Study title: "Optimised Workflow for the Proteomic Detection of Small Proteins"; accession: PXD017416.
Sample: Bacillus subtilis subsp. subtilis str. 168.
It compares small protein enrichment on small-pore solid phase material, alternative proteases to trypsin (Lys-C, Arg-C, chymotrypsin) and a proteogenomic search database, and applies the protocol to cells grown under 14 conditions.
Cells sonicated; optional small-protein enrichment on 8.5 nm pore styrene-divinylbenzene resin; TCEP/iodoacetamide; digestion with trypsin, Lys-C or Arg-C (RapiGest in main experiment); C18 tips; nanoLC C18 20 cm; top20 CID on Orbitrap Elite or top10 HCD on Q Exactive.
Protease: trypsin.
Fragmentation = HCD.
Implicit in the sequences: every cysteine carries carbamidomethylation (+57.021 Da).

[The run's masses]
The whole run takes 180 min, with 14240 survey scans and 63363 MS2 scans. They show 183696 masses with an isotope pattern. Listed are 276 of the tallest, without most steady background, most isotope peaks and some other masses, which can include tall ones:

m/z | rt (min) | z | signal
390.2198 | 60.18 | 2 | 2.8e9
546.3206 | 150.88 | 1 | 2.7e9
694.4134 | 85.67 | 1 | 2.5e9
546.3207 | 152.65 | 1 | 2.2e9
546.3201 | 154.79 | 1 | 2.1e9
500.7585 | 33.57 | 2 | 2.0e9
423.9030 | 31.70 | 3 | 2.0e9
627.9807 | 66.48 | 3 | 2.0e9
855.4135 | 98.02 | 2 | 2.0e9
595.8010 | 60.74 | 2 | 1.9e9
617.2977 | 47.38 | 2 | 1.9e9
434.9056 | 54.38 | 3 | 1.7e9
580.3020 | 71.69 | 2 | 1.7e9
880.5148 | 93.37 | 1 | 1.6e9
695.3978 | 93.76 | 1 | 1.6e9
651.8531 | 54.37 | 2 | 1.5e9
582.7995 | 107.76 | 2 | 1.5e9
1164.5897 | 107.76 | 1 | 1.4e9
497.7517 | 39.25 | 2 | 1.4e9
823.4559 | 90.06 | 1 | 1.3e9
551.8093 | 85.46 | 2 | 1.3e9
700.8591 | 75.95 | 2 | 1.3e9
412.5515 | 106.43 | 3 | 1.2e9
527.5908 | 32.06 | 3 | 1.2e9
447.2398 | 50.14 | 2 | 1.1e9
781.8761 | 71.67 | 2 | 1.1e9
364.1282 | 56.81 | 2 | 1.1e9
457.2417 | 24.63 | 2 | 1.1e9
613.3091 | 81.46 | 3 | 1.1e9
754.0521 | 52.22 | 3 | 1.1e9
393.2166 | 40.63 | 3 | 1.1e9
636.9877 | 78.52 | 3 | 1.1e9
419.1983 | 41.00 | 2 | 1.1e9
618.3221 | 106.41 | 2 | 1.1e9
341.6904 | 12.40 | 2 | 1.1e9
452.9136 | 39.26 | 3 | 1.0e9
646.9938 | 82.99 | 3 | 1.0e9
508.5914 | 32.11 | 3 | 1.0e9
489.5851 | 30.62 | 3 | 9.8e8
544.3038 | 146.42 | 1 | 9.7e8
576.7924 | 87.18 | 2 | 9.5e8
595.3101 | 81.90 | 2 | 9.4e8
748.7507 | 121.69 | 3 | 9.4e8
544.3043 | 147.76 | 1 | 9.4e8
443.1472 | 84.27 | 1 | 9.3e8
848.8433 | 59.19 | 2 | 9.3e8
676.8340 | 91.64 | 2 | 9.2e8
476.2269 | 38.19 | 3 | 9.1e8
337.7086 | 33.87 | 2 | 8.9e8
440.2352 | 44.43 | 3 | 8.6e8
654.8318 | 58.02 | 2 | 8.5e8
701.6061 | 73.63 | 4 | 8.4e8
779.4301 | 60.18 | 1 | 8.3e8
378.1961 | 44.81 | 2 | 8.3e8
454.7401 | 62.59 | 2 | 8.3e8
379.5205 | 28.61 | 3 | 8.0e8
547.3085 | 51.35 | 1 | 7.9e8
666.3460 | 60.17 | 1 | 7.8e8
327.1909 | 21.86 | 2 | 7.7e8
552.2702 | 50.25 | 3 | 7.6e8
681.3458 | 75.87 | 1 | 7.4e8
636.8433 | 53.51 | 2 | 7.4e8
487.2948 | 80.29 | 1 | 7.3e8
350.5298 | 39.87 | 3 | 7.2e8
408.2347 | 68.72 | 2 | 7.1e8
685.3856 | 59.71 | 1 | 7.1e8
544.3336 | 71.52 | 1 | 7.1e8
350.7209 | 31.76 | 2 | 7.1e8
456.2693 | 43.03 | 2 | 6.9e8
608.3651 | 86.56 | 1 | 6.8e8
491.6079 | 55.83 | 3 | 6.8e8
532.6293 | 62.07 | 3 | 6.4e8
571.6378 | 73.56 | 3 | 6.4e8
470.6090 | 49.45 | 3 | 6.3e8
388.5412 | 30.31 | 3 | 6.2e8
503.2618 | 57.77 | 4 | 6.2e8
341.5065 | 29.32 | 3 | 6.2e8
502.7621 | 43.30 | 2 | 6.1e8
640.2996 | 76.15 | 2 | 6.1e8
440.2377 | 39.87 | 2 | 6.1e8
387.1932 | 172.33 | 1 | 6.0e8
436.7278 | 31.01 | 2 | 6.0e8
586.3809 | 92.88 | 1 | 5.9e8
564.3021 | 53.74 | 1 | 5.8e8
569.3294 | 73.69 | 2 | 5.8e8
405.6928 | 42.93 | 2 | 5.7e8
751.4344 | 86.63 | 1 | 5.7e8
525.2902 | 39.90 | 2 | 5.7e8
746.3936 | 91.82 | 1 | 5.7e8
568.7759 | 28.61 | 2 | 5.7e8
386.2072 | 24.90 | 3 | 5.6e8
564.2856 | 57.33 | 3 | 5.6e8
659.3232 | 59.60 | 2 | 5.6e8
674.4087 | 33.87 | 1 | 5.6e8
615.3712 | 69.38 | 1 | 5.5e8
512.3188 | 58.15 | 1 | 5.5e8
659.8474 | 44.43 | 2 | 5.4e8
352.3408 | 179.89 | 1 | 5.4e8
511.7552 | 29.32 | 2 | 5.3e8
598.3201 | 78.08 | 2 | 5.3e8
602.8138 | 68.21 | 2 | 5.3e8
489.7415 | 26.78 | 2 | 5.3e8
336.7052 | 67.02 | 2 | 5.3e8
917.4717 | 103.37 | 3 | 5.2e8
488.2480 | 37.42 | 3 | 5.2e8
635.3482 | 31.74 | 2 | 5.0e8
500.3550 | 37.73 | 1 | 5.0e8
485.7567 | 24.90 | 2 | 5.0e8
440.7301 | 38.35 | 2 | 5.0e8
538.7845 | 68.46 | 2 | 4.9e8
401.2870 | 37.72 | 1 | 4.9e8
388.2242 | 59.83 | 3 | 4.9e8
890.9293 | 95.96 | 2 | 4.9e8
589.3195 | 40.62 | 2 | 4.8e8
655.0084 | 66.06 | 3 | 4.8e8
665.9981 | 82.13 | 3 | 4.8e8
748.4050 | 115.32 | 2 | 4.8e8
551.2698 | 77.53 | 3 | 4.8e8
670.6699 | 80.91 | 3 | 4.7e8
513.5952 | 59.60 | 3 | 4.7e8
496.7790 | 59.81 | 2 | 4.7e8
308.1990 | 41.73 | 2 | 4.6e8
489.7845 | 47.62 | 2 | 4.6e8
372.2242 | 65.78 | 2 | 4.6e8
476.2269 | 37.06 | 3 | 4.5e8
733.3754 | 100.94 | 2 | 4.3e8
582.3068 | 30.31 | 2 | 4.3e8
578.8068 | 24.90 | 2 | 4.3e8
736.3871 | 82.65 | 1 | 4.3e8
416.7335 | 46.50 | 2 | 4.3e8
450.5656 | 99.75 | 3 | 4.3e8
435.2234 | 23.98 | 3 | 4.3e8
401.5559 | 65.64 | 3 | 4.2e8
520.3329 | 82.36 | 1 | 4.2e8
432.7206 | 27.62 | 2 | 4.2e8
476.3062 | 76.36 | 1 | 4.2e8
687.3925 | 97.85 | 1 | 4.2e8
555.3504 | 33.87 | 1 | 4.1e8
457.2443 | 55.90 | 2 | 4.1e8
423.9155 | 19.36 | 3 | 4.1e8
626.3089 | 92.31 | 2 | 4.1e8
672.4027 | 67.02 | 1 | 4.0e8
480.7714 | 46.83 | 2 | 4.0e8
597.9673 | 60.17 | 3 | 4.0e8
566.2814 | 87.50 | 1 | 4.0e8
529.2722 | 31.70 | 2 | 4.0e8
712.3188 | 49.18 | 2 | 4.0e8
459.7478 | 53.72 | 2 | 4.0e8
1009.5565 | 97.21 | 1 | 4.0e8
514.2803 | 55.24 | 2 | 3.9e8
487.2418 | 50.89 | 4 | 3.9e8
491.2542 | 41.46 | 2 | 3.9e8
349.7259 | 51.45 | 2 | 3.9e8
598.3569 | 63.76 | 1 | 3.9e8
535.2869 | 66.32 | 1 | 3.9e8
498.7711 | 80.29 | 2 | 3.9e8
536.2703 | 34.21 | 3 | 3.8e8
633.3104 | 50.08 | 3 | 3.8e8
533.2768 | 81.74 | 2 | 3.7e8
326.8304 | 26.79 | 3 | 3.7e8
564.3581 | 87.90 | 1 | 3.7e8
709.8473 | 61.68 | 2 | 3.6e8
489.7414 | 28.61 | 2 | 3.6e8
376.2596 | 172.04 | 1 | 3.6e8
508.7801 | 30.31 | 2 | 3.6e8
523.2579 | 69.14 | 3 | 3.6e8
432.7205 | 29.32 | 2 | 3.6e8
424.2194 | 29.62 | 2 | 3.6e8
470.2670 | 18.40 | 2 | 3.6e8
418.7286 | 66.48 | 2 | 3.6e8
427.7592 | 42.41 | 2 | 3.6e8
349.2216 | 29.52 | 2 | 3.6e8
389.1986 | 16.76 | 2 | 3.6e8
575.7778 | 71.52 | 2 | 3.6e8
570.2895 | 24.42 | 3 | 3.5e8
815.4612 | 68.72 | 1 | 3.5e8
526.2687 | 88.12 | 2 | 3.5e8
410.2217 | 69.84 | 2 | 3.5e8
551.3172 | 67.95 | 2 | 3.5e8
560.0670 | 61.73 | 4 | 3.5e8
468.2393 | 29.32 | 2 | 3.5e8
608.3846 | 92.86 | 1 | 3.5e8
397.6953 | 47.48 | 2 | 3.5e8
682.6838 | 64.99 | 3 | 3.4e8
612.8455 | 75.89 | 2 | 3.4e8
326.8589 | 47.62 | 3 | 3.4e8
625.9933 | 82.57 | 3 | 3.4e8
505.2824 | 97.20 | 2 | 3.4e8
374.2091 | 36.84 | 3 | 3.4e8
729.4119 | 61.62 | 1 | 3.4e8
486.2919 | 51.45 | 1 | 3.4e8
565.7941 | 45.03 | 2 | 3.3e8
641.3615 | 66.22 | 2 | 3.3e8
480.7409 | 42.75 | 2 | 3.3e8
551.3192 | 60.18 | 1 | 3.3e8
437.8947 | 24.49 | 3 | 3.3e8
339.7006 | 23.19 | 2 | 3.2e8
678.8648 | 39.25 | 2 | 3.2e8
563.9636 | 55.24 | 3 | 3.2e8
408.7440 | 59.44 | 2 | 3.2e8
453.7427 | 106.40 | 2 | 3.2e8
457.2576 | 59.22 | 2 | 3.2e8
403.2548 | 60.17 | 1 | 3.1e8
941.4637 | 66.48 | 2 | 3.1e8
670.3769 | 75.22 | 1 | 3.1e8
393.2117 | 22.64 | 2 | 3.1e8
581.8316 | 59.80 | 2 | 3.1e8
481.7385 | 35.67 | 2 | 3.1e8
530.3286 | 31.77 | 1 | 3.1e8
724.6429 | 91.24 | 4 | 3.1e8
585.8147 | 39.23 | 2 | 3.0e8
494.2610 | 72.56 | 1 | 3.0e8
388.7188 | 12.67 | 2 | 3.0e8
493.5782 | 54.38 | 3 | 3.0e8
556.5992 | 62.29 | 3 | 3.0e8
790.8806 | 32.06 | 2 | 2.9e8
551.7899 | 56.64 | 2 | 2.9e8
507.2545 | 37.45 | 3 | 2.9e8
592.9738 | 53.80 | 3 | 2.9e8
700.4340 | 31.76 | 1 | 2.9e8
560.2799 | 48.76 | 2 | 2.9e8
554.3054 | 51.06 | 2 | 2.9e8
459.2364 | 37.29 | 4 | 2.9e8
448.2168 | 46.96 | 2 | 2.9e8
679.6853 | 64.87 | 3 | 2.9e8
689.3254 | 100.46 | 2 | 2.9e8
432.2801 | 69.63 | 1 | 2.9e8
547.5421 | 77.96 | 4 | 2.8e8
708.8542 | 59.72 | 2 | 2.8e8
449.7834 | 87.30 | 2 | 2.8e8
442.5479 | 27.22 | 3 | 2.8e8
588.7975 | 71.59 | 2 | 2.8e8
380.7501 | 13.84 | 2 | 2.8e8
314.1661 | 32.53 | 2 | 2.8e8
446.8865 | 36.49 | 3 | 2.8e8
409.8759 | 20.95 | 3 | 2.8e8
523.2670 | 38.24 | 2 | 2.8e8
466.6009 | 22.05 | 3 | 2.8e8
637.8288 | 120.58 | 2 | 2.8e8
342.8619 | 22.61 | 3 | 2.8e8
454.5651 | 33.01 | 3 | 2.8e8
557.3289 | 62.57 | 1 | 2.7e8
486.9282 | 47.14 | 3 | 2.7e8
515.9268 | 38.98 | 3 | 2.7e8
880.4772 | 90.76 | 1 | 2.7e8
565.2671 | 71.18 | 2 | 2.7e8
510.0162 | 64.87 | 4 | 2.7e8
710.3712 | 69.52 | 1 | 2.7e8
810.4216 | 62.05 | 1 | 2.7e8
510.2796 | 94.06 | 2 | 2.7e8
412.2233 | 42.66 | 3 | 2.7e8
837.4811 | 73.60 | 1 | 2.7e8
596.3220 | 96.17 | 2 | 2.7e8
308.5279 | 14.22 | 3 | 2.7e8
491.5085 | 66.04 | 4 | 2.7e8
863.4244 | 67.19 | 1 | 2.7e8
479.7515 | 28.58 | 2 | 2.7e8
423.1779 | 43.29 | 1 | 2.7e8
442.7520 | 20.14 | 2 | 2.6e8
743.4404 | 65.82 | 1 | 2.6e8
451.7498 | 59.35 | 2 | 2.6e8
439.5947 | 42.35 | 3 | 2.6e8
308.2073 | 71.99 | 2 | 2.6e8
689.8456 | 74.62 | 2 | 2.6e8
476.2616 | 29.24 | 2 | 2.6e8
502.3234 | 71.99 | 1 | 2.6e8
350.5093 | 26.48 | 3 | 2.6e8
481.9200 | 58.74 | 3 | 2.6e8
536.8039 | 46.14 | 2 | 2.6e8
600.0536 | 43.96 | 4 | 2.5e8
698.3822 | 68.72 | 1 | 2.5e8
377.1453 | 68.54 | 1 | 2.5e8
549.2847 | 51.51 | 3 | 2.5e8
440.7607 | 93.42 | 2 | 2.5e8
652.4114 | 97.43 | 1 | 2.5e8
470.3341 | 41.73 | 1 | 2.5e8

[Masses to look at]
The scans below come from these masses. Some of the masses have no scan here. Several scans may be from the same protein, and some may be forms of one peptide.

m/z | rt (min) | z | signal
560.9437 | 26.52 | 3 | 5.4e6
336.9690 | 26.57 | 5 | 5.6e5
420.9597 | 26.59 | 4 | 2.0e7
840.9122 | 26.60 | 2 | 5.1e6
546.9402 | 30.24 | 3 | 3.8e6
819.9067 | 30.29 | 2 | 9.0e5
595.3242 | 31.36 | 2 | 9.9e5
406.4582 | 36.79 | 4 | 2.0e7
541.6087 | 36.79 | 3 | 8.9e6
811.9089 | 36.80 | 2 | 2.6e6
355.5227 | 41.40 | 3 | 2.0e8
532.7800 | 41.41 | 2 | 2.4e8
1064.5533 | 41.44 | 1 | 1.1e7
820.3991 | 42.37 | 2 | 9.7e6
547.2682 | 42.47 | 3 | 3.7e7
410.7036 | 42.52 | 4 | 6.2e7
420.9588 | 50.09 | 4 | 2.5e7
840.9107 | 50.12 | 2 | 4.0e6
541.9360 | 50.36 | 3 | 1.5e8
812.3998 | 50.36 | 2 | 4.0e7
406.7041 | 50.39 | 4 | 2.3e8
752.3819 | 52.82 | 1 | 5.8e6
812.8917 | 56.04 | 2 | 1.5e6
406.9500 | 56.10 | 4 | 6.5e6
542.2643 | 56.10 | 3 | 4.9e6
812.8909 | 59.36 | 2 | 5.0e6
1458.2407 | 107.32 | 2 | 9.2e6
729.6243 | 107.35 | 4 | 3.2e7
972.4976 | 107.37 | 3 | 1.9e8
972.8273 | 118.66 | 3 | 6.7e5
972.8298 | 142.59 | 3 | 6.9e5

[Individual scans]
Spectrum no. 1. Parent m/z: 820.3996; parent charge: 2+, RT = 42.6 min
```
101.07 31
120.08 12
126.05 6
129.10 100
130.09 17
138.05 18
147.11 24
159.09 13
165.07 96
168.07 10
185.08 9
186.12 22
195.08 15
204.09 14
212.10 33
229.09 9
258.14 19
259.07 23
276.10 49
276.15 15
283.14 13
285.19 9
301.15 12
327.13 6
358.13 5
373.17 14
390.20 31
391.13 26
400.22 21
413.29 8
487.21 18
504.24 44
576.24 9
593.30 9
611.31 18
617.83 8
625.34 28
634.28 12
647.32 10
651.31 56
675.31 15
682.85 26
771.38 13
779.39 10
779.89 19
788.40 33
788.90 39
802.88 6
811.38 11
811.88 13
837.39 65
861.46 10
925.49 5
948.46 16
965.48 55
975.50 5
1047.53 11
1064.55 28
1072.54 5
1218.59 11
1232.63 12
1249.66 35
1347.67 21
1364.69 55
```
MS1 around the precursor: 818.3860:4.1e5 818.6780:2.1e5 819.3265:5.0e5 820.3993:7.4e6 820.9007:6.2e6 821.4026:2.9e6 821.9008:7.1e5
Match: M[Oxidation]QN[Deamidated]GKVKWFNNEK
Confidence in the match: confident, 99%
Competing matches: none close
Assigned peaks:
147.11  y1
276.15  y2
390.20  y3
504.24  y4
651.31  y5
837.39  y6
965.48  y7
1064.55  y8
1249.66  y10
625.34  y10++
1364.69  y11
682.85  y11++
276.10  b2
391.13  b3
576.24  b5
675.31  b6
129.10  y1-H2O
130.09  y1-NH3
258.14  y2-H2O
373.17  y3-NH3
487.21  y4-NH3
634.28  y5-NH3
948.46  y7-NH3
1047.53  y8-NH3
1232.63  y10-NH3
1347.67  y11-NH3
212.10  b2-CH4SO
259.07  b2-NH3
327.13  b3-CH4SO
611.31  b6-CH4SO
925.49  b8-CH4SO
647.32  a6
788.40  prec-CH4SO++
811.38  prec-H2O++
811.88  prec-NH3++
186.12  int(GK)
229.09  int(NN)
285.19  int(GKV)
301.15  int(N[Deamidated]GK)
358.13  int(NNE)
400.22  int(N[Deamidated]GKV)
413.29  int(GKVK)
101.07  immonium Q
120.08  immonium F
159.09  immonium W
788.90  prec-CH4SO++ iso1

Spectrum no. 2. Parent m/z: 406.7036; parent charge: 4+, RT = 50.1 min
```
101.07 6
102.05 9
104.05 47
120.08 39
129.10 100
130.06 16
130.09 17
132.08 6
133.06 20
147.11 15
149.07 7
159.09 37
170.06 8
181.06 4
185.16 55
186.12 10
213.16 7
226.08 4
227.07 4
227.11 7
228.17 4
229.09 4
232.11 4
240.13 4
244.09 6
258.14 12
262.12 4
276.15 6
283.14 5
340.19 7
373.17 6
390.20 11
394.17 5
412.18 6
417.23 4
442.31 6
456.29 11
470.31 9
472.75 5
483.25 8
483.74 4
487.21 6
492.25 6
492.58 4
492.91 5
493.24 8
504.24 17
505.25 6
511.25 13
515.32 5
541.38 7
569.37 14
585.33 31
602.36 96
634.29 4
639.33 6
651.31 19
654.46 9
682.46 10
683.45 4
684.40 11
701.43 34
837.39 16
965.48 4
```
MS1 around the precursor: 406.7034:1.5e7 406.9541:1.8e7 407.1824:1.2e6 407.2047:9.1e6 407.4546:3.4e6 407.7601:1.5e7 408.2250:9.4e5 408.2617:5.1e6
Against scan 1, the neutral mass is about 16.00 Da lighter. Recurring here: scan 1's y1, y2, y3, y4, y5, y6 and y7.
Match: MQN[Deamidated]GKVKWFNNEK
Confidence in the match: likely, 80%
Competing matches: MQ[Deamidated]NGKVKWFNNEK - unlikely, 15%
Assigned peaks for the first candidate:
147.11  y1
276.15  y2
390.20  y3
504.24  y4
651.31  y5
837.39  y6
965.48  y7
483.25  y7++
417.23  y10+++
129.10  y1-H2O
130.09  y1-NH3
258.14  y2-H2O
373.17  y3-NH3
634.29  y5-NH3
232.11  a2
101.07  immonium Q
102.05  immonium E
104.05  immonium M
120.08  immonium F
159.09  immonium W

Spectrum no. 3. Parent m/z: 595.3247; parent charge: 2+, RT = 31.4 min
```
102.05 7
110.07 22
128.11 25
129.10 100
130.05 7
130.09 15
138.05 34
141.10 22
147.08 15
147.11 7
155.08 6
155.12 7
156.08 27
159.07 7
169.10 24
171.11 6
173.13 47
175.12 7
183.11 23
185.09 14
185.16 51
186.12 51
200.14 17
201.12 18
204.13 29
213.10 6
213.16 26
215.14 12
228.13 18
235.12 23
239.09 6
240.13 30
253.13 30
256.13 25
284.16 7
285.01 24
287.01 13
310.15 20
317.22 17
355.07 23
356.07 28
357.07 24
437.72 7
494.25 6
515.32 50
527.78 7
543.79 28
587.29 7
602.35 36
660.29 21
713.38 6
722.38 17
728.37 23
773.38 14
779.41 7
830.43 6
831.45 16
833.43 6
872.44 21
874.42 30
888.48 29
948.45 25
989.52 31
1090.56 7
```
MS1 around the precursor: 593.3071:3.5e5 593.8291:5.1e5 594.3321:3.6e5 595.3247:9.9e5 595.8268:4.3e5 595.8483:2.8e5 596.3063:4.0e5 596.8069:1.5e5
Match: VTTGTQSPTLGK
Confidence in the match: confident, 99%
Competing matches: none close
Assigned peaks:
147.11  y1
204.13  y2
317.22  y3
515.32  y5
602.35  y6
831.45  y8
888.48  y9
989.52  y10
1090.56  y11
201.12  b2
129.10  y1-H2O
130.09  y1-NH3
186.12  y2-H2O
713.38  y7-NH3
183.11  b2-H2O
284.16  b3-H2O
173.13  a2

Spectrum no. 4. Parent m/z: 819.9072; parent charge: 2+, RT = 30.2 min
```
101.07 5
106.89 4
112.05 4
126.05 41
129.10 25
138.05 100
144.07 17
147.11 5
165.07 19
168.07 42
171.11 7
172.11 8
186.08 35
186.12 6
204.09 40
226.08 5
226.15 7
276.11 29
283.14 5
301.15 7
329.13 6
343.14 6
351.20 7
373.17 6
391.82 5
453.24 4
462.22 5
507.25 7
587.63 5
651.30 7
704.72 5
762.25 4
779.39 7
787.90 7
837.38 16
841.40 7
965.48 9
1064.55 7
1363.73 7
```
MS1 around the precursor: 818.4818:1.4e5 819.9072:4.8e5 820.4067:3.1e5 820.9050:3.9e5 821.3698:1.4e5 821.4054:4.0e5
Against scan 1, this peptide measures about 0.98 Da lighter. Shared peaks include that scan's b2, y1, y5, y6, y7 and y8. Moved by the same mass: scan 1's y11 to 1363.73.
Match: M[Oxidation]QNGKVKWFNNEK
Confidence in the match: confident, 99%
Competing matches: none close
Assigned peaks:
147.11  y1
651.30  y5
837.38  y6
965.48  y7
1064.55  y8
1363.73  y11
276.11  b2
129.10  y1-H2O
373.17  y3-NH3
787.90  prec-CH4SO++
101.07  immonium Q

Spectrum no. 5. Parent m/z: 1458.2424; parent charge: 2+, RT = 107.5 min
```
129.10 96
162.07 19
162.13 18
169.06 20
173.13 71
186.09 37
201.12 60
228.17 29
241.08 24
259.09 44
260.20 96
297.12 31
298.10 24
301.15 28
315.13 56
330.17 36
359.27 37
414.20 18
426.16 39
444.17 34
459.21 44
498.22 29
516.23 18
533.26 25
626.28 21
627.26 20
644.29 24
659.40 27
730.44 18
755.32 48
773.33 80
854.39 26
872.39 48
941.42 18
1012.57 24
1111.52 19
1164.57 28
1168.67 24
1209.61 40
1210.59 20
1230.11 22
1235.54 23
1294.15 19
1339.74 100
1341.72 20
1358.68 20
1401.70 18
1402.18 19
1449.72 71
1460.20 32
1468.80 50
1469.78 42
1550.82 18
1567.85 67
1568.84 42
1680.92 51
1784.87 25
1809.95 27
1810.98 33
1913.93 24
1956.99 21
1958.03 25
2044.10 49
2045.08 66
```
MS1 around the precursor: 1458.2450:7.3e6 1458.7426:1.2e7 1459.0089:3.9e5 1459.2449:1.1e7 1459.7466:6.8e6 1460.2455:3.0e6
Match: SLEEGQEVSFEIVEGNRGPQASNVVKL
Confidence in the match: confident, 99%
Competing matches: none close
Assigned peaks:
260.20  y2
359.27  y3
659.40  y6
730.44  y7
1012.57  y10
1168.67  y11
1339.74  y13
1468.80  y14
1567.85  y15
1680.92  y16
1809.95  y17
2044.10  y19
201.12  b2
330.17  b3
459.21  b4
516.23  b5
644.29  b6
773.33  b7
872.39  b8
1235.54  b11
1550.82  y15-NH3
498.22  b5-H2O
626.28  b6-H2O
627.26  b6-NH3
755.32  b7-H2O
854.39  b8-H2O
941.42  b9-H2O
173.13  a2
1449.72  prec-NH3++
186.09  int(GQ)
228.17  int(VK)
241.08  int(EE-H2O)
259.09  int(EE)
297.12  int(EGQ-H2O)
301.15  int(SNV)
315.13  int(EGQ)
414.20  int(GQEV)
444.17  int(EEGQ)

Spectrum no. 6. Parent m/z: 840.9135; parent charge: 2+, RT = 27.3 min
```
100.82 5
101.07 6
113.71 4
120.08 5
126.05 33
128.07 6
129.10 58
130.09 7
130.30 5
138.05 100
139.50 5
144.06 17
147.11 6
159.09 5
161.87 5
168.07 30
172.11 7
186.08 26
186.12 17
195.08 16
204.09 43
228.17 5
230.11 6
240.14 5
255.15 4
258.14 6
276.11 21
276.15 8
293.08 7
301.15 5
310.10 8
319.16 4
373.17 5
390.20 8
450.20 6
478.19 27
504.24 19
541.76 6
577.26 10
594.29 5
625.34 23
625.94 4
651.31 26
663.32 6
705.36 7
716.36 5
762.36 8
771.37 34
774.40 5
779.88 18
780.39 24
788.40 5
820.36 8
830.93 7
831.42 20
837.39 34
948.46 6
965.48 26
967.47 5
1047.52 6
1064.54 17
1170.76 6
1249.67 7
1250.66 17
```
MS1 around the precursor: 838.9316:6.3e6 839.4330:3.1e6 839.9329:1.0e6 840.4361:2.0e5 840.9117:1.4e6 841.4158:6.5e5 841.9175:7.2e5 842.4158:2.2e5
Compared with scan 4, the neutral mass is about 42.01 Da heavier. Recurring here: that scan's y1, y5, y6, y7 and y8.
Match: [Acetyl]-M[Oxidation]QNGKVKWFNNEK
Confidence in the match: confident, 99%
Competing matches: none close
Assigned peaks:
147.11  y1
276.15  y2
390.20  y3
504.24  y4
651.31  y5
837.39  y6
965.48  y7
1064.54  y8
1249.67  y10
625.34  y10++
129.10  y1-H2O
130.09  y1-NH3
258.14  y2-H2O
373.17  y3-NH3
820.36  y6-NH3
948.46  y7-NH3
1047.52  y8-NH3
101.07  immonium Q
120.08  immonium F
159.09  immonium W

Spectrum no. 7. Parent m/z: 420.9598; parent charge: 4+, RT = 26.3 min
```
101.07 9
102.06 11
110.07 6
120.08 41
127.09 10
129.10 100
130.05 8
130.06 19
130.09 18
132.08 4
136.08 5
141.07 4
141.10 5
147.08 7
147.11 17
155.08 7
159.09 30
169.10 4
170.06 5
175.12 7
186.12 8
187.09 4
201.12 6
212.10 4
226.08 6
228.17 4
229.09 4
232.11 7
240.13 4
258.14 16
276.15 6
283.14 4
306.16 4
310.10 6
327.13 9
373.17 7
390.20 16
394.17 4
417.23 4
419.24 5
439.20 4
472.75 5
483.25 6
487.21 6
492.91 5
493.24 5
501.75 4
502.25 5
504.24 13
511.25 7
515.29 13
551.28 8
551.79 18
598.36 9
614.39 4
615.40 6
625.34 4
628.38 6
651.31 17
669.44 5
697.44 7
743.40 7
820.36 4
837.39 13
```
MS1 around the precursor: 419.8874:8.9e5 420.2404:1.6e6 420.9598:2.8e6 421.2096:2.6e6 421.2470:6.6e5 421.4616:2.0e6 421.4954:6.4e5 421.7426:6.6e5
Same neutral mass as scan 6, at another charge. The peaks in common include that scan's y1, y2, y3, y4, y5, y6 and y10++.
Match: [Acetyl]-M[Oxidation]QNGKVKWFNNEK
Confidence in the match: confident, 99%
Competing matches: none close
Assigned peaks:
147.11  y1
276.15  y2
390.20  y3
504.24  y4
651.31  y5
837.39  y6
625.34  y10++
417.23  y10+++
129.10  y1-H2O
130.09  y1-NH3
258.14  y2-H2O
373.17  y3-NH3
487.21  y4-NH3
820.36  y6-NH3
101.07  immonium Q
102.06  immonium E
120.08  immonium F
159.09  immonium W

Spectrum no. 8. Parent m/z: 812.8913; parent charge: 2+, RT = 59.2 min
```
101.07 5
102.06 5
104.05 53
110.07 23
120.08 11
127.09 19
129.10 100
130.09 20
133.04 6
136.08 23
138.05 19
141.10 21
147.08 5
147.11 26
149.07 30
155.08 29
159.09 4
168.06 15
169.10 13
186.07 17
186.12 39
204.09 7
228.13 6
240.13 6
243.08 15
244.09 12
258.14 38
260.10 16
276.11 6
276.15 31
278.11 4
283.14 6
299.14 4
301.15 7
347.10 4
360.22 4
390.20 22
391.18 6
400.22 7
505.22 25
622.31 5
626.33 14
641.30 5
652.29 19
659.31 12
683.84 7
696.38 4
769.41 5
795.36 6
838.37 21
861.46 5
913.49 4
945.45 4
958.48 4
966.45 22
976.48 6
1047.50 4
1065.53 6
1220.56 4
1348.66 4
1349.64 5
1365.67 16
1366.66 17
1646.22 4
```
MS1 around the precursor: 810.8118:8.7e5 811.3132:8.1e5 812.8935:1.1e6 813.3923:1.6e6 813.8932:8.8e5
Match: MQN[Deamidated]GKVKWFNN[Deamidated]EK
Confidence in the match: likely, 80%
Competing matches: MQN[Deamidated]GKVKWFN[Deamidated]NEK - unlikely, 15%
Assigned peaks for the first candidate:
147.11  y1
276.15  y2
391.18  y3
505.22  y4
652.29  y5
838.37  y6
966.45  y7
1065.53  y8
1365.67  y11
260.10  b2
659.31  b6
1349.64  b11
129.10  y1-H2O
130.09  y1-NH3
258.14  y2-H2O
1348.66  y11-NH3
243.08  b2-NH3
641.30  b6-H2O
769.41  b7-H2O
301.15  int(N[Deamidated]GK)
400.22  int(N[Deamidated]GKV)
101.07  immonium Q
102.06  immonium E
104.05  immonium M
120.08  immonium F
159.09  immonium W

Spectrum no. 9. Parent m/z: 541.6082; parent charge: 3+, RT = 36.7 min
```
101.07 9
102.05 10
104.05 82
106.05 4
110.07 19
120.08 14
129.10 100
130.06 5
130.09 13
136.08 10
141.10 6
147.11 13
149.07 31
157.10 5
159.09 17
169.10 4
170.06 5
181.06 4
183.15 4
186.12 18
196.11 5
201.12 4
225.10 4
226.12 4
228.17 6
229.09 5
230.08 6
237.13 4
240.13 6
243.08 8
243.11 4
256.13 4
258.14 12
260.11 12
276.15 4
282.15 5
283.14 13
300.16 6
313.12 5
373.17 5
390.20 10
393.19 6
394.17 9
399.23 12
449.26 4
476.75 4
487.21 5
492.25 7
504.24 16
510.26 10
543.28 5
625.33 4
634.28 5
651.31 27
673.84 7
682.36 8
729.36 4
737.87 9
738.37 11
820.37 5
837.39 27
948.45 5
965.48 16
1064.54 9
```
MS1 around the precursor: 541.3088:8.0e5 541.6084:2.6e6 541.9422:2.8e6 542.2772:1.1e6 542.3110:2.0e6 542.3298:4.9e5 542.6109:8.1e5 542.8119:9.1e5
Compared with scan 4, the neutral mass is about 16.00 Da lighter. Shared peaks include that scan's y1, y5, y6, y7 and y8. Moved by the same mass: that scan's b2 to 260.11.
Match: MQNGKVKWFNNEK
Confidence in the match: confident, 99%
Competing matches: none close
Assigned peaks:
147.11  y1
276.15  y2
390.20  y3
504.24  y4
651.31  y5
837.39  y6
965.48  y7
1064.54  y8
625.33  y10++
682.36  y11++
260.11  b2
129.10  y1-H2O
130.09  y1-NH3
258.14  y2-H2O
373.17  y3-NH3
487.21  y4-NH3
634.28  y5-NH3
820.37  y6-NH3
948.45  y7-NH3
673.84  y11-NH3++
737.87  y12-NH3++
243.08  b2-NH3
186.12  int(GK)
228.17  int(KV)
229.09  int(NN)
243.11  int(QN)
300.16  int(NGK)
399.23  int(NGKV)
101.07  immonium Q
102.05  immonium E
104.05  immonium M
120.08  immonium F
159.09  immonium W
738.37  y12-NH3++ iso1

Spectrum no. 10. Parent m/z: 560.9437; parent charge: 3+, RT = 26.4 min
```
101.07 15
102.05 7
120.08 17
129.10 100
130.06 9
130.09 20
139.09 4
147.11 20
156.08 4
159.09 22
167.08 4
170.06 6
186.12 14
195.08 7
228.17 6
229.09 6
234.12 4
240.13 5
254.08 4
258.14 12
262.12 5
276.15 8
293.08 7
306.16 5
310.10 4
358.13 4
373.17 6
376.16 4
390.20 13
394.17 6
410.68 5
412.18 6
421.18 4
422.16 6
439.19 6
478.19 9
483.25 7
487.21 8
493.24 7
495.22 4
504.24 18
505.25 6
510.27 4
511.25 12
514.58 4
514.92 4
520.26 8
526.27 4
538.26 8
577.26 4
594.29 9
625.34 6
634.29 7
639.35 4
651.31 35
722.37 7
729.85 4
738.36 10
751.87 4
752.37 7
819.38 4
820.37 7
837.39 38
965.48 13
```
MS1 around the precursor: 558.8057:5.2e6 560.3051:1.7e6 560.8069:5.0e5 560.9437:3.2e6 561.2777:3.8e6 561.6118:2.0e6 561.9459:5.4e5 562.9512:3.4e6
Same neutral mass as scan 7, at another charge and at about the same time. Recurring here: scan 7's y1, y2, y3, y4, y5, y6 and y10++.
Match: [Acetyl]-M[Oxidation]QNGKVKWFNNEK
Confidence in the match: confident, 99%
Competing matches: none close
Assigned peaks:
147.11  y1
276.15  y2
390.20  y3
504.24  y4
651.31  y5
837.39  y6
965.48  y7
483.25  y7++
625.34  y10++
129.10  y1-H2O
130.09  y1-NH3
258.14  y2-H2O
373.17  y3-NH3
487.21  y4-NH3
634.29  y5-NH3
819.38  y6-H2O
820.37  y6-NH3
410.68  y6-NH3++
186.12  int(GK)
228.17  int(KV)
229.09  int(NN)
234.12  int(FN-CO)
262.12  int(FN)
358.13  int(NNE)
376.16  int(FNN)
101.07  immonium Q
102.05  immonium E
120.08  immonium F
159.09  immonium W

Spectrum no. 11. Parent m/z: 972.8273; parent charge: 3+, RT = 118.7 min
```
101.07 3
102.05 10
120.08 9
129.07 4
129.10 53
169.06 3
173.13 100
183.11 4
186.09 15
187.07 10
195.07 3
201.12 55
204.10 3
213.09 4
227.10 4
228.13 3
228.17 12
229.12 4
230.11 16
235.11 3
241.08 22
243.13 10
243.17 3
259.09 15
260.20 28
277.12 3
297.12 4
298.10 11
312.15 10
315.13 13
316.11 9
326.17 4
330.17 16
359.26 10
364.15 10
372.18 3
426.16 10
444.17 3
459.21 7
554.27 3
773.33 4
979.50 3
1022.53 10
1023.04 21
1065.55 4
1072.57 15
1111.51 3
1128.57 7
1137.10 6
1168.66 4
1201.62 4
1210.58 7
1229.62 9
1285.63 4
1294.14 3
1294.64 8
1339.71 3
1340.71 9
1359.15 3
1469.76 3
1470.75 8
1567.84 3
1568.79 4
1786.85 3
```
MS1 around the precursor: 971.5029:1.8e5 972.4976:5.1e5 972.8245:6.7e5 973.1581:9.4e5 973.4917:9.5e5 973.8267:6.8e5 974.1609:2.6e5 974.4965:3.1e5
Against scan 5, the neutral mass is about 0.99 Da heavier. The peaks in common include scan 5's b2, b3, b4, b7, y2, y3 and y11. Shifted by that mass: scan 5's y13 to 1340.71.
Match: SLEEGQEVSFEIVEGN[Deamidated]RGPQASNVVKL
Confidence in the match: possible, 55%
Competing matches: SLEEGQEVSFEIVEGNRGPQASN[Deamidated]VVKL - unlikely, 15%; SLEEGQEVSFEIVEGNRGPQ[Deamidated]ASNVVKL - unlikely, 15%
Assigned peaks for the first candidate:
260.20  y2
359.26  y3
1168.66  y11
1340.71  y13
1469.76  y14
979.50  y18++
1023.04  y19++
1072.57  y20++
1137.10  y21++
1229.62  y23++
1294.14  y24++
201.12  b2
330.17  b3
459.21  b4
773.33  b7
243.17  y2-NH3
1128.57  y21-NH3++
1285.63  y24-NH3++
183.11  b2-H2O
312.15  b3-H2O
173.13  a2
169.06  int(EG-H2O)
186.09  int(GQ)
187.07  int(EG)
228.17  int(VK)
229.12  int(EV)
235.11  int(SF)
241.08  int(EE-H2O)
243.13  int(LE)
259.09  int(EE)
277.12  int(FE)
297.12  int(EGQ-H2O)
298.10  int(EEG-H2O)
315.13  int(EGQ)
316.11  int(EEG)
364.15  int(SFE)
444.17  int(EEGQ)
101.07  immonium Q
102.05  immonium E
120.08  immonium F
1294.64  y24++ iso1

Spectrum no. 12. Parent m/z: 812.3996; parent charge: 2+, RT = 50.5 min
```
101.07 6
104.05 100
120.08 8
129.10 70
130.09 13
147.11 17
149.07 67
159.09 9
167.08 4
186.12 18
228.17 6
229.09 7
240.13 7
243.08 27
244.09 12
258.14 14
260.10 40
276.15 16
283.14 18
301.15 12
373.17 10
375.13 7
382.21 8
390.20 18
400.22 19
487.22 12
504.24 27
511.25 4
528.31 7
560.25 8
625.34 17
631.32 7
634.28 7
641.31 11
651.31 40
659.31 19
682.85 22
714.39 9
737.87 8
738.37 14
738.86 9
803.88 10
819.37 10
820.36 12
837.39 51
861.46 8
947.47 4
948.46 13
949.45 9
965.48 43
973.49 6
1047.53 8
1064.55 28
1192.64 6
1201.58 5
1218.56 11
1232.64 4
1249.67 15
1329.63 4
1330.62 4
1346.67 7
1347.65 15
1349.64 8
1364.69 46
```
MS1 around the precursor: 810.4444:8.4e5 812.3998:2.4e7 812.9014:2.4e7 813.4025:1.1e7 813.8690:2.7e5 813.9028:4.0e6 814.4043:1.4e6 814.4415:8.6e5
Compared with scan 9, the neutral mass is about 0.98 Da heavier. The peaks in common include scan 9's y2, y3, y4, y5, y6, y7, y8 and y10++. Shifted by that mass, divided by the ion's charge: scan 9's y11++ to 682.85.
Match: MQN[Deamidated]GKVKWFNNEK
Confidence in the match: confident, 99%
Competing matches: none close
Assigned peaks:
147.11  y1
276.15  y2
390.20  y3
504.24  y4
651.31  y5
837.39  y6
965.48  y7
1064.55  y8
1192.64  y9
1249.67  y10
625.34  y10++
1364.69  y11
682.85  y11++
260.10  b2
375.13  b3
560.25  b5
659.31  b6
973.49  b8
129.10  y1-H2O
130.09  y1-NH3
258.14  y2-H2O
373.17  y3-NH3
634.28  y5-NH3
819.37  y6-H2O
820.36  y6-NH3
947.47  y7-H2O
948.46  y7-NH3
1047.53  y8-NH3
1232.64  y10-NH3
1347.65  y11-NH3
737.87  y12-H2O++
738.37  y12-NH3++
243.08  b2-NH3
641.31  b6-H2O
1330.62  b11-H2O
631.32  a6
803.88  prec-NH3++
186.12  int(GK)
228.17  int(KV)
229.09  int(NN)
244.09  int(QN[Deamidated])
301.15  int(N[Deamidated]GK)
400.22  int(N[Deamidated]GKV)
101.07  immonium Q
104.05  immonium M
120.08  immonium F
159.09  immonium W

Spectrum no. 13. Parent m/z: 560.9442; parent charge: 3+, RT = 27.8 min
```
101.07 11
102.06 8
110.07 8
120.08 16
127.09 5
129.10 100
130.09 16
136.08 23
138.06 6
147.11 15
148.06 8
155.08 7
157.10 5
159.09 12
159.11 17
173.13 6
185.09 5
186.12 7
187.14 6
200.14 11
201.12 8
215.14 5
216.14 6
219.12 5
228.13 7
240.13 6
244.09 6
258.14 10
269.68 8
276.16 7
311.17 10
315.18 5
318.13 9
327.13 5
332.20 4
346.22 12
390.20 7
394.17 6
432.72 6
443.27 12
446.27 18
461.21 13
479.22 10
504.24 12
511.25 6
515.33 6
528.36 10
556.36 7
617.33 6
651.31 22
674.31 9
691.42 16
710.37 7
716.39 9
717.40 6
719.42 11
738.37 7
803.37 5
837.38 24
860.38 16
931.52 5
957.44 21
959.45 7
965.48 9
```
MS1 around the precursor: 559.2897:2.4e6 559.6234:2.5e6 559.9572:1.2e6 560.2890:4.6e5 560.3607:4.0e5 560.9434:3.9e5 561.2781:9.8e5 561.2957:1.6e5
Same neutral mass as scan 7, in a different charge state, but 2 min later. Shared peaks include that scan's y1, y2, y3, y4, y5 and y6.
Match: [Acetyl]-M[Oxidation]QNGKVKWFNNEK
Confidence in the match: probable, 95%
Competing matches: none close
Assigned peaks:
147.11  y1
276.16  y2
390.20  y3
504.24  y4
651.31  y5
837.38  y6
965.48  y7
129.10  y1-H2O
130.09  y1-NH3
258.14  y2-H2O
101.07  immonium Q
102.06  immonium E
120.08  immonium F
159.09  immonium W

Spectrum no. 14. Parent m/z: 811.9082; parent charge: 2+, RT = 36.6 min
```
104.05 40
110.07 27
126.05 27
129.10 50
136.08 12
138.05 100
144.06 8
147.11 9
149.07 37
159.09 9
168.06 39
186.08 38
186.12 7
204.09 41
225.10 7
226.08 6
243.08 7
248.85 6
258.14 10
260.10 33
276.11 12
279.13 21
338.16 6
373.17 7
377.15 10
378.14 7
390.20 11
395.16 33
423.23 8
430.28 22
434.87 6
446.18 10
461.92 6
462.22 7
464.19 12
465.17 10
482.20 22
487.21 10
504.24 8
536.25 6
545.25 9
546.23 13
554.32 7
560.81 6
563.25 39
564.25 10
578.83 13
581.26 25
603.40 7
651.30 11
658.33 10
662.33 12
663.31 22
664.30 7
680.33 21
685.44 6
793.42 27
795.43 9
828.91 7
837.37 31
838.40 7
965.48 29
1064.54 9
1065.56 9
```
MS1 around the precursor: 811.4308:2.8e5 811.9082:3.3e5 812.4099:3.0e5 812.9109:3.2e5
Same neutral mass as scan 9, at another charge and at about the same time. Shared peaks include that scan's b2, y1, y3, y4, y5, y6, y7 and y8.
Match: MQNGKVKWFNNEK
Confidence in the match: confident, 99%
Competing matches: none close
Assigned peaks:
147.11  y1
390.20  y3
504.24  y4
651.30  y5
837.37  y6
965.48  y7
1064.54  y8
260.10  b2
658.33  b6
129.10  y1-H2O
258.14  y2-H2O
373.17  y3-NH3
487.21  y4-NH3
243.08  b2-NH3
104.05  immonium M
159.09  immonium W

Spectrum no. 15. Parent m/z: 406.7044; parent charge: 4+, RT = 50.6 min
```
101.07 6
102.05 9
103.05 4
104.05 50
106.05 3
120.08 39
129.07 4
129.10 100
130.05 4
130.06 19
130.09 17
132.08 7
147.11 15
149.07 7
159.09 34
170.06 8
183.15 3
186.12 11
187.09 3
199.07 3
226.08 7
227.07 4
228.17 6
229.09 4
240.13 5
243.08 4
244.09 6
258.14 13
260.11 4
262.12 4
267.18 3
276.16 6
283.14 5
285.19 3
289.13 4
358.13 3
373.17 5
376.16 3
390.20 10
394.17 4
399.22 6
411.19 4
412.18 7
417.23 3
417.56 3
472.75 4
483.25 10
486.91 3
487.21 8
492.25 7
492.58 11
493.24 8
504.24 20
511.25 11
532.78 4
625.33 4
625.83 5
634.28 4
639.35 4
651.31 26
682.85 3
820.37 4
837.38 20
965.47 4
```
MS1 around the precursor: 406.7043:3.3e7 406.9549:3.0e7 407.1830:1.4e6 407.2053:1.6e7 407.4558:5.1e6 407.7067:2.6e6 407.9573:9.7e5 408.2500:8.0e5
Same neutral mass as scan 12, in a different charge state and at about the same time. Recurring here: that scan's y2, y3, y4, y5, y6, y7, y10++ and y11++.
Match: MQN[Deamidated]GKVKWFNNEK
Confidence in the match: probable, 95%
Competing matches: none close
Assigned peaks:
147.11  y1
276.16  y2
390.20  y3
504.24  y4
651.31  y5
837.38  y6
965.47  y7
483.25  y7++
532.78  y8++
625.33  y10++
417.23  y10+++
682.85  y11++
260.11  b2
493.24  b12+++
129.10  y1-H2O
130.09  y1-NH3
258.14  y2-H2O
373.17  y3-NH3
487.21  y4-NH3
634.28  y5-NH3
820.37  y6-NH3
243.08  b2-NH3
186.12  int(GK)
228.17  int(KV)
229.09  int(NN)
244.09  int(QN[Deamidated])
262.12  int(FN)
285.19  int(GKV)
358.13  int(NNE)
376.16  int(FNN)
101.07  immonium Q
102.05  immonium E
104.05  immonium M
120.08  immonium F
159.09  immonium W
417.56  y10+++ iso1
625.83  y10++ iso1

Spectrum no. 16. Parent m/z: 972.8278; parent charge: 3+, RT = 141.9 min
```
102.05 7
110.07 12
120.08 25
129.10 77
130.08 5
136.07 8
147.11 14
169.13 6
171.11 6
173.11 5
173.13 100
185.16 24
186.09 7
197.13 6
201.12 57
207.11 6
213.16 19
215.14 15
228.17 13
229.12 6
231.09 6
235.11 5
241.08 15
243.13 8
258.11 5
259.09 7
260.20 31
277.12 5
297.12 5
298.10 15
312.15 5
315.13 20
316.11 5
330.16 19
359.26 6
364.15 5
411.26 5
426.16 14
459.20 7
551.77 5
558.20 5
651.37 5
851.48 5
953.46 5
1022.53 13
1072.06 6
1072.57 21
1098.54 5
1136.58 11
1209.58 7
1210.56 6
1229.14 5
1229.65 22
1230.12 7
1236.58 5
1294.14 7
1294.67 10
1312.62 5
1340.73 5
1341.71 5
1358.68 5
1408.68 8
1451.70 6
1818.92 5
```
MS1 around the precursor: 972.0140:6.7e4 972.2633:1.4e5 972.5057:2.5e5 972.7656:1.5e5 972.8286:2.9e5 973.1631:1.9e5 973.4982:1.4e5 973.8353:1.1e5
Match: SLEEGQEVSFEIVEGNRGPQASNVVKL at M+1
Confidence in the match: likely, 75%
Competing matches: SLEEGQ[Deamidated]EVSFEIVEGNRGPQASNVVKL - unlikely, 10%
Assigned peaks for the first candidate:
260.20  y2
359.26  y3
1022.53  y19++
1072.06  y20++
1136.58  y21++
1229.14  y23++
201.12  b2
330.16  b3
459.20  b4
312.15  b3-H2O
173.13  a2
297.12  int(EGQ-H2O)
298.10  int(EEG-H2O)
315.13  int(EGQ)
316.11  int(EEG)
364.15  int(SFE)
102.05  immonium E
120.08  immonium F
1072.57  y20++ iso1
1229.65  y23++ iso1

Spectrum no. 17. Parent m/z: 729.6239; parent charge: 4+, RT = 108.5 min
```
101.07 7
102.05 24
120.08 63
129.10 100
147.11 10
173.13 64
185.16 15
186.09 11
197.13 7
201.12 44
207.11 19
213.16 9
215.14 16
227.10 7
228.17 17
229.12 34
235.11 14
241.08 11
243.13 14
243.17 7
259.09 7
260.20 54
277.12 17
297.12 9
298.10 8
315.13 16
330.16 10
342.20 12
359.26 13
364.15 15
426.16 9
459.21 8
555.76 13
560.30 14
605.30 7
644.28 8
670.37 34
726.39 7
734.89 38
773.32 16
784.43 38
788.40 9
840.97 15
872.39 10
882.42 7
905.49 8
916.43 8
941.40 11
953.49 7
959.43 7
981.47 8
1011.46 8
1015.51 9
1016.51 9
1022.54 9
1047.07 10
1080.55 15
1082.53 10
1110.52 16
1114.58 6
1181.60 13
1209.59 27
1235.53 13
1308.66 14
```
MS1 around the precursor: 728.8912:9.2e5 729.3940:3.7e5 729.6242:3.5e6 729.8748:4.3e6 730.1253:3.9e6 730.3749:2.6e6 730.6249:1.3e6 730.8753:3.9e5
The same neutral mass as scan 5, in a different charge state. Recurring here: scan 5's b3, b4, b6, b7, b8, b11, y2 and y3.
Match: SLEEGQEVSFEIVEGNRGPQASNVVKL
Confidence in the match: confident, 99%
Competing matches: none close
Assigned peaks:
260.20  y2
359.26  y3
670.37  y13++
734.89  y14++
784.43  y15++
840.97  y16++
905.49  y17++
1022.54  y19++
201.12  b2
330.16  b3
459.21  b4
644.28  b6
773.32  b7
872.39  b8
959.43  b9
1235.53  b11
243.17  y2-NH3
173.13  a2
185.16  int(IV-CO)
186.09  int(GQ)
207.11  int(SF-CO)
213.16  int(IV)
215.14  int(LE-CO)
228.17  int(VK)
229.12  int(EV)
235.11  int(SF)
241.08  int(EE-H2O)
243.13  int(LE)
259.09  int(EE)
277.12  int(FE)
297.12  int(EGQ-H2O)
315.13  int(EGQ)
342.20  int(EIV)
364.15  int(SFE)
101.07  immonium Q
102.05  immonium E
120.08  immonium F

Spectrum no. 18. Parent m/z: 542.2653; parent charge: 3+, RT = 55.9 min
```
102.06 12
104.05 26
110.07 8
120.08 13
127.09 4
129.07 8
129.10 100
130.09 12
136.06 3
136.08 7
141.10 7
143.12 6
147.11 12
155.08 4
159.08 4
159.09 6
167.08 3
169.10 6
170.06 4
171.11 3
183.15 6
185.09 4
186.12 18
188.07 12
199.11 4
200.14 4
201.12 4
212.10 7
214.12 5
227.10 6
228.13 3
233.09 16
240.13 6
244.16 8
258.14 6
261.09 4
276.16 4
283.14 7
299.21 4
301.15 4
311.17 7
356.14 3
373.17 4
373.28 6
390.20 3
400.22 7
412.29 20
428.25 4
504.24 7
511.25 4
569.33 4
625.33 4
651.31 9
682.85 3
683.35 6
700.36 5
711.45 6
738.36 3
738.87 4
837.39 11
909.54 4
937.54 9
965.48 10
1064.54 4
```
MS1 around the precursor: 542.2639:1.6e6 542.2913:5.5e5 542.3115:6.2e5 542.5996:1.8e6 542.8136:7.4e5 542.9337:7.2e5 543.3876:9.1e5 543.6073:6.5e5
Against scan 15, this peptide measures about 0.99 Da heavier. Recurring here: scan 15's y2, y3, y4, y5, y6, y7, y10++ and y11++. Moved by the same mass: that scan's b2 to 261.09.
Match: MQ[Deamidated]N[Deamidated]GKVKWFNNEK
Confidence in the match: confident, 98%
Competing matches: none close
Assigned peaks:
147.11  y1
276.16  y2
390.20  y3
504.24  y4
651.31  y5
837.39  y6
965.48  y7
1064.54  y8
625.33  y10++
682.85  y11++
261.09  b2
129.10  y1-H2O
130.09  y1-NH3
258.14  y2-H2O
373.17  y3-NH3
738.36  y12-H2O++
738.87  y12-NH3++
233.09  a2
301.15  int(N[Deamidated]GK)
400.22  int(N[Deamidated]GKV)
102.06  immonium E
104.05  immonium M
120.08  immonium F
159.09  immonium W

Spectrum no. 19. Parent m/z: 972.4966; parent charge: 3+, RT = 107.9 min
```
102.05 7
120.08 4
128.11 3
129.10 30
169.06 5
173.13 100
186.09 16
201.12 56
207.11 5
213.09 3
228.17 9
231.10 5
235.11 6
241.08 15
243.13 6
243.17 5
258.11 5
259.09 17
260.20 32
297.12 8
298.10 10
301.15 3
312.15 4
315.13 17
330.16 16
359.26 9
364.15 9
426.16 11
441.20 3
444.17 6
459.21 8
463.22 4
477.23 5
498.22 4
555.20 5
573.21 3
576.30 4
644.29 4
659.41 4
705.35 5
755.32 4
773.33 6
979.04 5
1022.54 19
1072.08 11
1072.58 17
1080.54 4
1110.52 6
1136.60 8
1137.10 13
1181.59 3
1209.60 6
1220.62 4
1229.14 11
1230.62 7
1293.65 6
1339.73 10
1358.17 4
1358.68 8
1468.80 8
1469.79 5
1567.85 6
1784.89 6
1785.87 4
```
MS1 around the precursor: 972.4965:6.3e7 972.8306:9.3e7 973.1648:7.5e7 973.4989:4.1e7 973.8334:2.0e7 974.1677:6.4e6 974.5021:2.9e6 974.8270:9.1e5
Same neutral mass as scan 17, in a different charge state. The peaks in common include scan 17's b2, b3, b4, b6, b7, y2, y3 and y19++.
Match: SLEEGQEVSFEIVEGNRGPQASNVVKL
Confidence in the match: confident, 99%
Competing matches: none close
Assigned peaks:
260.20  y2
359.26  y3
659.41  y6
1339.73  y13
1468.80  y14
1567.85  y15
979.04  y18++
1022.54  y19++
1072.08  y20++
1136.60  y21++
1229.14  y23++
1293.65  y24++
1358.17  y25++
201.12  b2
330.16  b3
459.21  b4
644.29  b6
773.33  b7
243.17  y2-NH3
1220.62  y23-NH3++
312.15  b3-H2O
441.20  b4-H2O
498.22  b5-H2O
755.32  b7-H2O
173.13  a2
186.09  int(GQ)
207.11  int(SF-CO)
228.17  int(VK)
231.10  int(EE-CO)
235.11  int(SF)
241.08  int(EE-H2O)
243.13  int(LE)
258.11  int(QE)
259.09  int(EE)
297.12  int(EGQ-H2O)
301.15  int(SNV)
315.13  int(EGQ)
364.15  int(SFE)
444.17  int(EEGQ)
463.22  int(EVSF)
477.23  int(SFEI)
102.05  immonium E
120.08  immonium F
1072.58  y20++ iso1
1137.10  y21++ iso1
1358.68  y25++ iso1

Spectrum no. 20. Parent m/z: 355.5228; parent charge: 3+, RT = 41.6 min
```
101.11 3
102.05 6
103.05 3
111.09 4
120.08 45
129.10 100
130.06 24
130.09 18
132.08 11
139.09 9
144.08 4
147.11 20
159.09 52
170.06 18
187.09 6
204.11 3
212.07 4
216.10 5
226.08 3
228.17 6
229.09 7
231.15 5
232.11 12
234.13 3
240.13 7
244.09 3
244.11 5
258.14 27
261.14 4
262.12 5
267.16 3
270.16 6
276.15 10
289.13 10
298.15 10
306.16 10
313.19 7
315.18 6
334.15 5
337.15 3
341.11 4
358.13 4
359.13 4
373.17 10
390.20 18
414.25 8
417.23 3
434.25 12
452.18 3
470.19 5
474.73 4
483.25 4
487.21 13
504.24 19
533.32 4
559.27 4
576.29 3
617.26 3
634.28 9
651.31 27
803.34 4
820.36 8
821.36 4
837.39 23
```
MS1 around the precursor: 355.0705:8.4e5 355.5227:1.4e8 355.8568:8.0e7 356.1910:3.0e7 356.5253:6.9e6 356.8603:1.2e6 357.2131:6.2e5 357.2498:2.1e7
Compared with scan 14, the neutral mass is about 558.26 Da lighter. The peaks in common include that scan's y1, y3, y4, y5 and y6.
Match: VKWFNNEK
Confidence in the match: confident, 99%
Competing matches: none close
Assigned peaks:
147.11  y1
276.15  y2
390.20  y3
504.24  y4
651.31  y5
837.39  y6
483.25  y7++
228.17  b2
414.25  b3
129.10  y1-H2O
130.09  y1-NH3
258.14  y2-H2O
373.17  y3-NH3
487.21  y4-NH3
244.11  y4-NH3++
634.28  y5-NH3
820.36  y6-NH3
474.73  y7-NH3++
216.10  int(NE-CO)
226.08  int(NE-H2O)
229.09  int(NN)
244.09  int(NE)
262.12  int(FN)
306.16  int(WF-CO)
315.18  int(KW)
334.15  int(WF)
358.13  int(NNE)
576.29  int(KWFN)
101.11  immonium K
102.05  immonium E
120.08  immonium F
159.09  immonium W

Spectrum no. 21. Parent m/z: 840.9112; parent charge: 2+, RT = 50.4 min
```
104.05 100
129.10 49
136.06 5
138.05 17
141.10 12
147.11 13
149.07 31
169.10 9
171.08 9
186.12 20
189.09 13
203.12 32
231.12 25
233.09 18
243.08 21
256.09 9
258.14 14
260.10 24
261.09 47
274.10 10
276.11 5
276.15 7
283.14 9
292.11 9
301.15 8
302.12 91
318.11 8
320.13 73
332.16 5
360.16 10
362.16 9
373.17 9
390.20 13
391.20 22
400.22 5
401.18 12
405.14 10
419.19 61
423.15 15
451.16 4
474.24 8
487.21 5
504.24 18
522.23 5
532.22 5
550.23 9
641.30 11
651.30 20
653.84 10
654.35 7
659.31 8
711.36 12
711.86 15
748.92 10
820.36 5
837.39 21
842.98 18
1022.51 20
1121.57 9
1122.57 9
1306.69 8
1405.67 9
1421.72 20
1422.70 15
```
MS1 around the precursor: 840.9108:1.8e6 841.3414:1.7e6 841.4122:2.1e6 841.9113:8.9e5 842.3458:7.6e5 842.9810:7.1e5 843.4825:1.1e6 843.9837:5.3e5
Same neutral mass as scan 10, at another charge, but 24 min later. The peaks in common include scan 10's y1, y2, y3, y4, y5 and y6.
Match: [Acetyl]-M[Oxidation]QNGKVKWFNNEK
Confidence in the match: probable, 95%
Competing matches: none close
Assigned peaks:
147.11  y1
276.15  y2
390.20  y3
504.24  y4
651.30  y5
837.39  y6
419.19  y6++
318.11  b2
1405.67  b11
129.10  y1-H2O
258.14  y2-H2O
373.17  y3-NH3
487.21  y4-NH3
820.36  y6-NH3
474.24  y7-H2O++
104.05  immonium M

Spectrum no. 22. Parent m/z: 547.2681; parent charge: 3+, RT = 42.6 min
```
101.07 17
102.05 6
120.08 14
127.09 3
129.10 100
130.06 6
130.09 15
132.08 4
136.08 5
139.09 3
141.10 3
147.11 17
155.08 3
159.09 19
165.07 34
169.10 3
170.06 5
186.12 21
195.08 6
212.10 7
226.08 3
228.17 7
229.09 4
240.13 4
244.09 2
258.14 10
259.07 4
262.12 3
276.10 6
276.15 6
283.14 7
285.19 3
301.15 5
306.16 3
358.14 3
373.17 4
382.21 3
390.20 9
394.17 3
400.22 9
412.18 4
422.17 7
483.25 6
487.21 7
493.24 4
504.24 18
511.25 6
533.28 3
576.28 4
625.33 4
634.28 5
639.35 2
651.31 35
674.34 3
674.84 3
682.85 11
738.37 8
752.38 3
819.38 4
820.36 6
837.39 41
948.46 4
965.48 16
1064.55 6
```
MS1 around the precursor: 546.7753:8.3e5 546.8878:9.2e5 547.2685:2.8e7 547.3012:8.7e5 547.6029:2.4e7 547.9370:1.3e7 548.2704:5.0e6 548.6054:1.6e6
The same neutral mass as scan 1, at another charge and at about the same time. Shared peaks include scan 1's y3, y4, y5, y6, y7, y8, y10++ and y11++.
Match: M[Oxidation]QN[Deamidated]GKVKWFNNEK
Confidence in the match: confident, 98%
Competing matches: none close
Assigned peaks:
147.11  y1
276.15  y2
390.20  y3
504.24  y4
651.31  y5
837.39  y6
965.48  y7
483.25  y7++
1064.55  y8
625.33  y10++
682.85  y11++
276.10  b2
129.10  y1-H2O
130.09  y1-NH3
258.14  y2-H2O
373.17  y3-NH3
487.21  y4-NH3
634.28  y5-NH3
819.38  y6-H2O
820.36  y6-NH3
948.46  y7-NH3
674.34  y11-NH3++
738.37  y12-NH3++
212.10  b2-CH4SO
259.07  b2-NH3
186.12  int(GK)
228.17  int(KV)
229.09  int(NN)
244.09  int(QN[Deamidated])
262.12  int(FN)
285.19  int(GKV)
301.15  int(N[Deamidated]GK)
358.14  int(NNE)
400.22  int(N[Deamidated]GKV)
101.07  immonium Q
102.05  immonium E
120.08  immonium F
159.09  immonium W

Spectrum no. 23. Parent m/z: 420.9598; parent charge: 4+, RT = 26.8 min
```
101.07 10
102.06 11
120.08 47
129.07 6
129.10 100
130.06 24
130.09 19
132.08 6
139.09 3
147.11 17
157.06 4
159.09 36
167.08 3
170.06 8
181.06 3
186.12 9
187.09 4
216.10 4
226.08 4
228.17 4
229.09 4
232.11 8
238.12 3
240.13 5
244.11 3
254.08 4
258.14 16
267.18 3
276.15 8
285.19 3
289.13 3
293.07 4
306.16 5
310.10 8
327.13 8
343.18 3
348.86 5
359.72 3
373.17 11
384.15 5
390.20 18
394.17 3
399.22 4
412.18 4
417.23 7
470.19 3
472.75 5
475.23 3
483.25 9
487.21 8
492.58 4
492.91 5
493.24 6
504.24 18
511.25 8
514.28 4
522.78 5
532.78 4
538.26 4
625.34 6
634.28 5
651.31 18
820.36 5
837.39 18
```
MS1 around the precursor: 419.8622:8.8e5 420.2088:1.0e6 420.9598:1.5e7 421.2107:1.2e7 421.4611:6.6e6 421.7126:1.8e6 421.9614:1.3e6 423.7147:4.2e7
Same precursor as scan 7. Recurring here: that scan's y1, y2, y3, y4, y5, y6 and y10+++.
Match: [Acetyl]-M[Oxidation]QNGKVKWFNNEK
Confidence in the match: confident, 99%
Competing matches: none close
Assigned peaks:
147.11  y1
276.15  y2
390.20  y3
504.24  y4
651.31  y5
837.39  y6
483.25  y7++
532.78  y8++
417.23  y10+++
129.10  y1-H2O
130.09  y1-NH3
258.14  y2-H2O
373.17  y3-NH3
487.21  y4-NH3
244.11  y4-NH3++
634.28  y5-NH3
820.36  y6-NH3
186.12  int(GK)
228.17  int(KV)
229.09  int(NN)
285.19  int(GKV)
101.07  immonium Q
102.06  immonium E
120.08  immonium F
159.09  immonium W

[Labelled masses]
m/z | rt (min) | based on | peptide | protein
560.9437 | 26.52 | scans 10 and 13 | [Acetyl]-M[Oxidation]QNGKVKWFNNEK | cspD
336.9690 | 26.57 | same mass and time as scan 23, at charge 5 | [Acetyl]-M[Oxidation]QNGKVKWFNNEK | cspD
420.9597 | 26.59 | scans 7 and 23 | [Acetyl]-M[Oxidation]QNGKVKWFNNEK | cspD
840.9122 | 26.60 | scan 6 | [Acetyl]-M[Oxidation]QNGKVKWFNNEK | cspD
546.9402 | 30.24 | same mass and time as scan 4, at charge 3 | M[Oxidation]QNGKVKWFNNEK | cspD
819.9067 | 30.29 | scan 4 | M[Oxidation]QNGKVKWFNNEK | cspD
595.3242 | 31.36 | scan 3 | VTTGTQSPTLGK | gcvT
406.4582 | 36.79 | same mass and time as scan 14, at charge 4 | MQNGKVKWFNNEK | cspD
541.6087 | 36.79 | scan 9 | MQNGKVKWFNNEK | cspD
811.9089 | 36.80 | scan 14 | MQNGKVKWFNNEK | cspD
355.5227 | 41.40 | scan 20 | VKWFNNEK | cspD
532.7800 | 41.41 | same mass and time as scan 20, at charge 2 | VKWFNNEK | cspD
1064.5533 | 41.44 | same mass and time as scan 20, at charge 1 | VKWFNNEK | cspD
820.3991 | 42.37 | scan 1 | M[Oxidation]QN[Deamidated]GKVKWFNNEK | cspD
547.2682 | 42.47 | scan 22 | M[Oxidation]QN[Deamidated]GKVKWFNNEK | cspD
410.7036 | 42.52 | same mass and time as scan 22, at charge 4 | M[Oxidation]QN[Deamidated]GKVKWFNNEK | cspD
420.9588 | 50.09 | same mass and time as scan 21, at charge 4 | [Acetyl]-M[Oxidation]QNGKVKWFNNEK | cspD
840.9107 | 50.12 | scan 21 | [Acetyl]-M[Oxidation]QNGKVKWFNNEK | cspD
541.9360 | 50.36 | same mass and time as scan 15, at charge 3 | MQN[Deamidated]GKVKWFNNEK | cspD
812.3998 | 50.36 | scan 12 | MQN[Deamidated]GKVKWFNNEK | cspD
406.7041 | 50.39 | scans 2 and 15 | MQN[Deamidated]GKVKWFNNEK | cspD
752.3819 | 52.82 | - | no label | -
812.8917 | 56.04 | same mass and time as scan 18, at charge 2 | MQ[Deamidated]N[Deamidated]GKVKWFNNEK | cspD
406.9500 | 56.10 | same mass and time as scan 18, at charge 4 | MQ[Deamidated]N[Deamidated]GKVKWFNNEK | cspD
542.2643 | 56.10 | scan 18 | MQ[Deamidated]N[Deamidated]GKVKWFNNEK | cspD
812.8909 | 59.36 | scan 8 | MQN[Deamidated]GKVKWFNN[Deamidated]EK (site uncertain) | cspD
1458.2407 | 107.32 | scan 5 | SLEEGQEVSFEIVEGNRGPQASNVVKL | cspD
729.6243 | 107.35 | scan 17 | SLEEGQEVSFEIVEGNRGPQASNVVKL | cspD
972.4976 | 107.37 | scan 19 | SLEEGQEVSFEIVEGNRGPQASNVVKL | cspD
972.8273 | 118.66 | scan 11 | SLEEGQEVSFEIVEGN[Deamidated]RGPQASNVVKL (site uncertain) | cspD
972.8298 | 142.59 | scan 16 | SLEEGQEVSFEIVEGNRGPQASNVVKL at M+1 (uncertain) | cspD

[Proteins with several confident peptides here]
- Scans 1, 2, 4, 5, 6, 7, 8, 9, 10, 11, 12, 13, 14, 15, 16, 17, 18, 19, 20, 21, 22 and 23: 3 peptides of Cold shock protein CspD (cspD, P51777). These scans cover residues 1-13 and 40-66 of its 66 residues.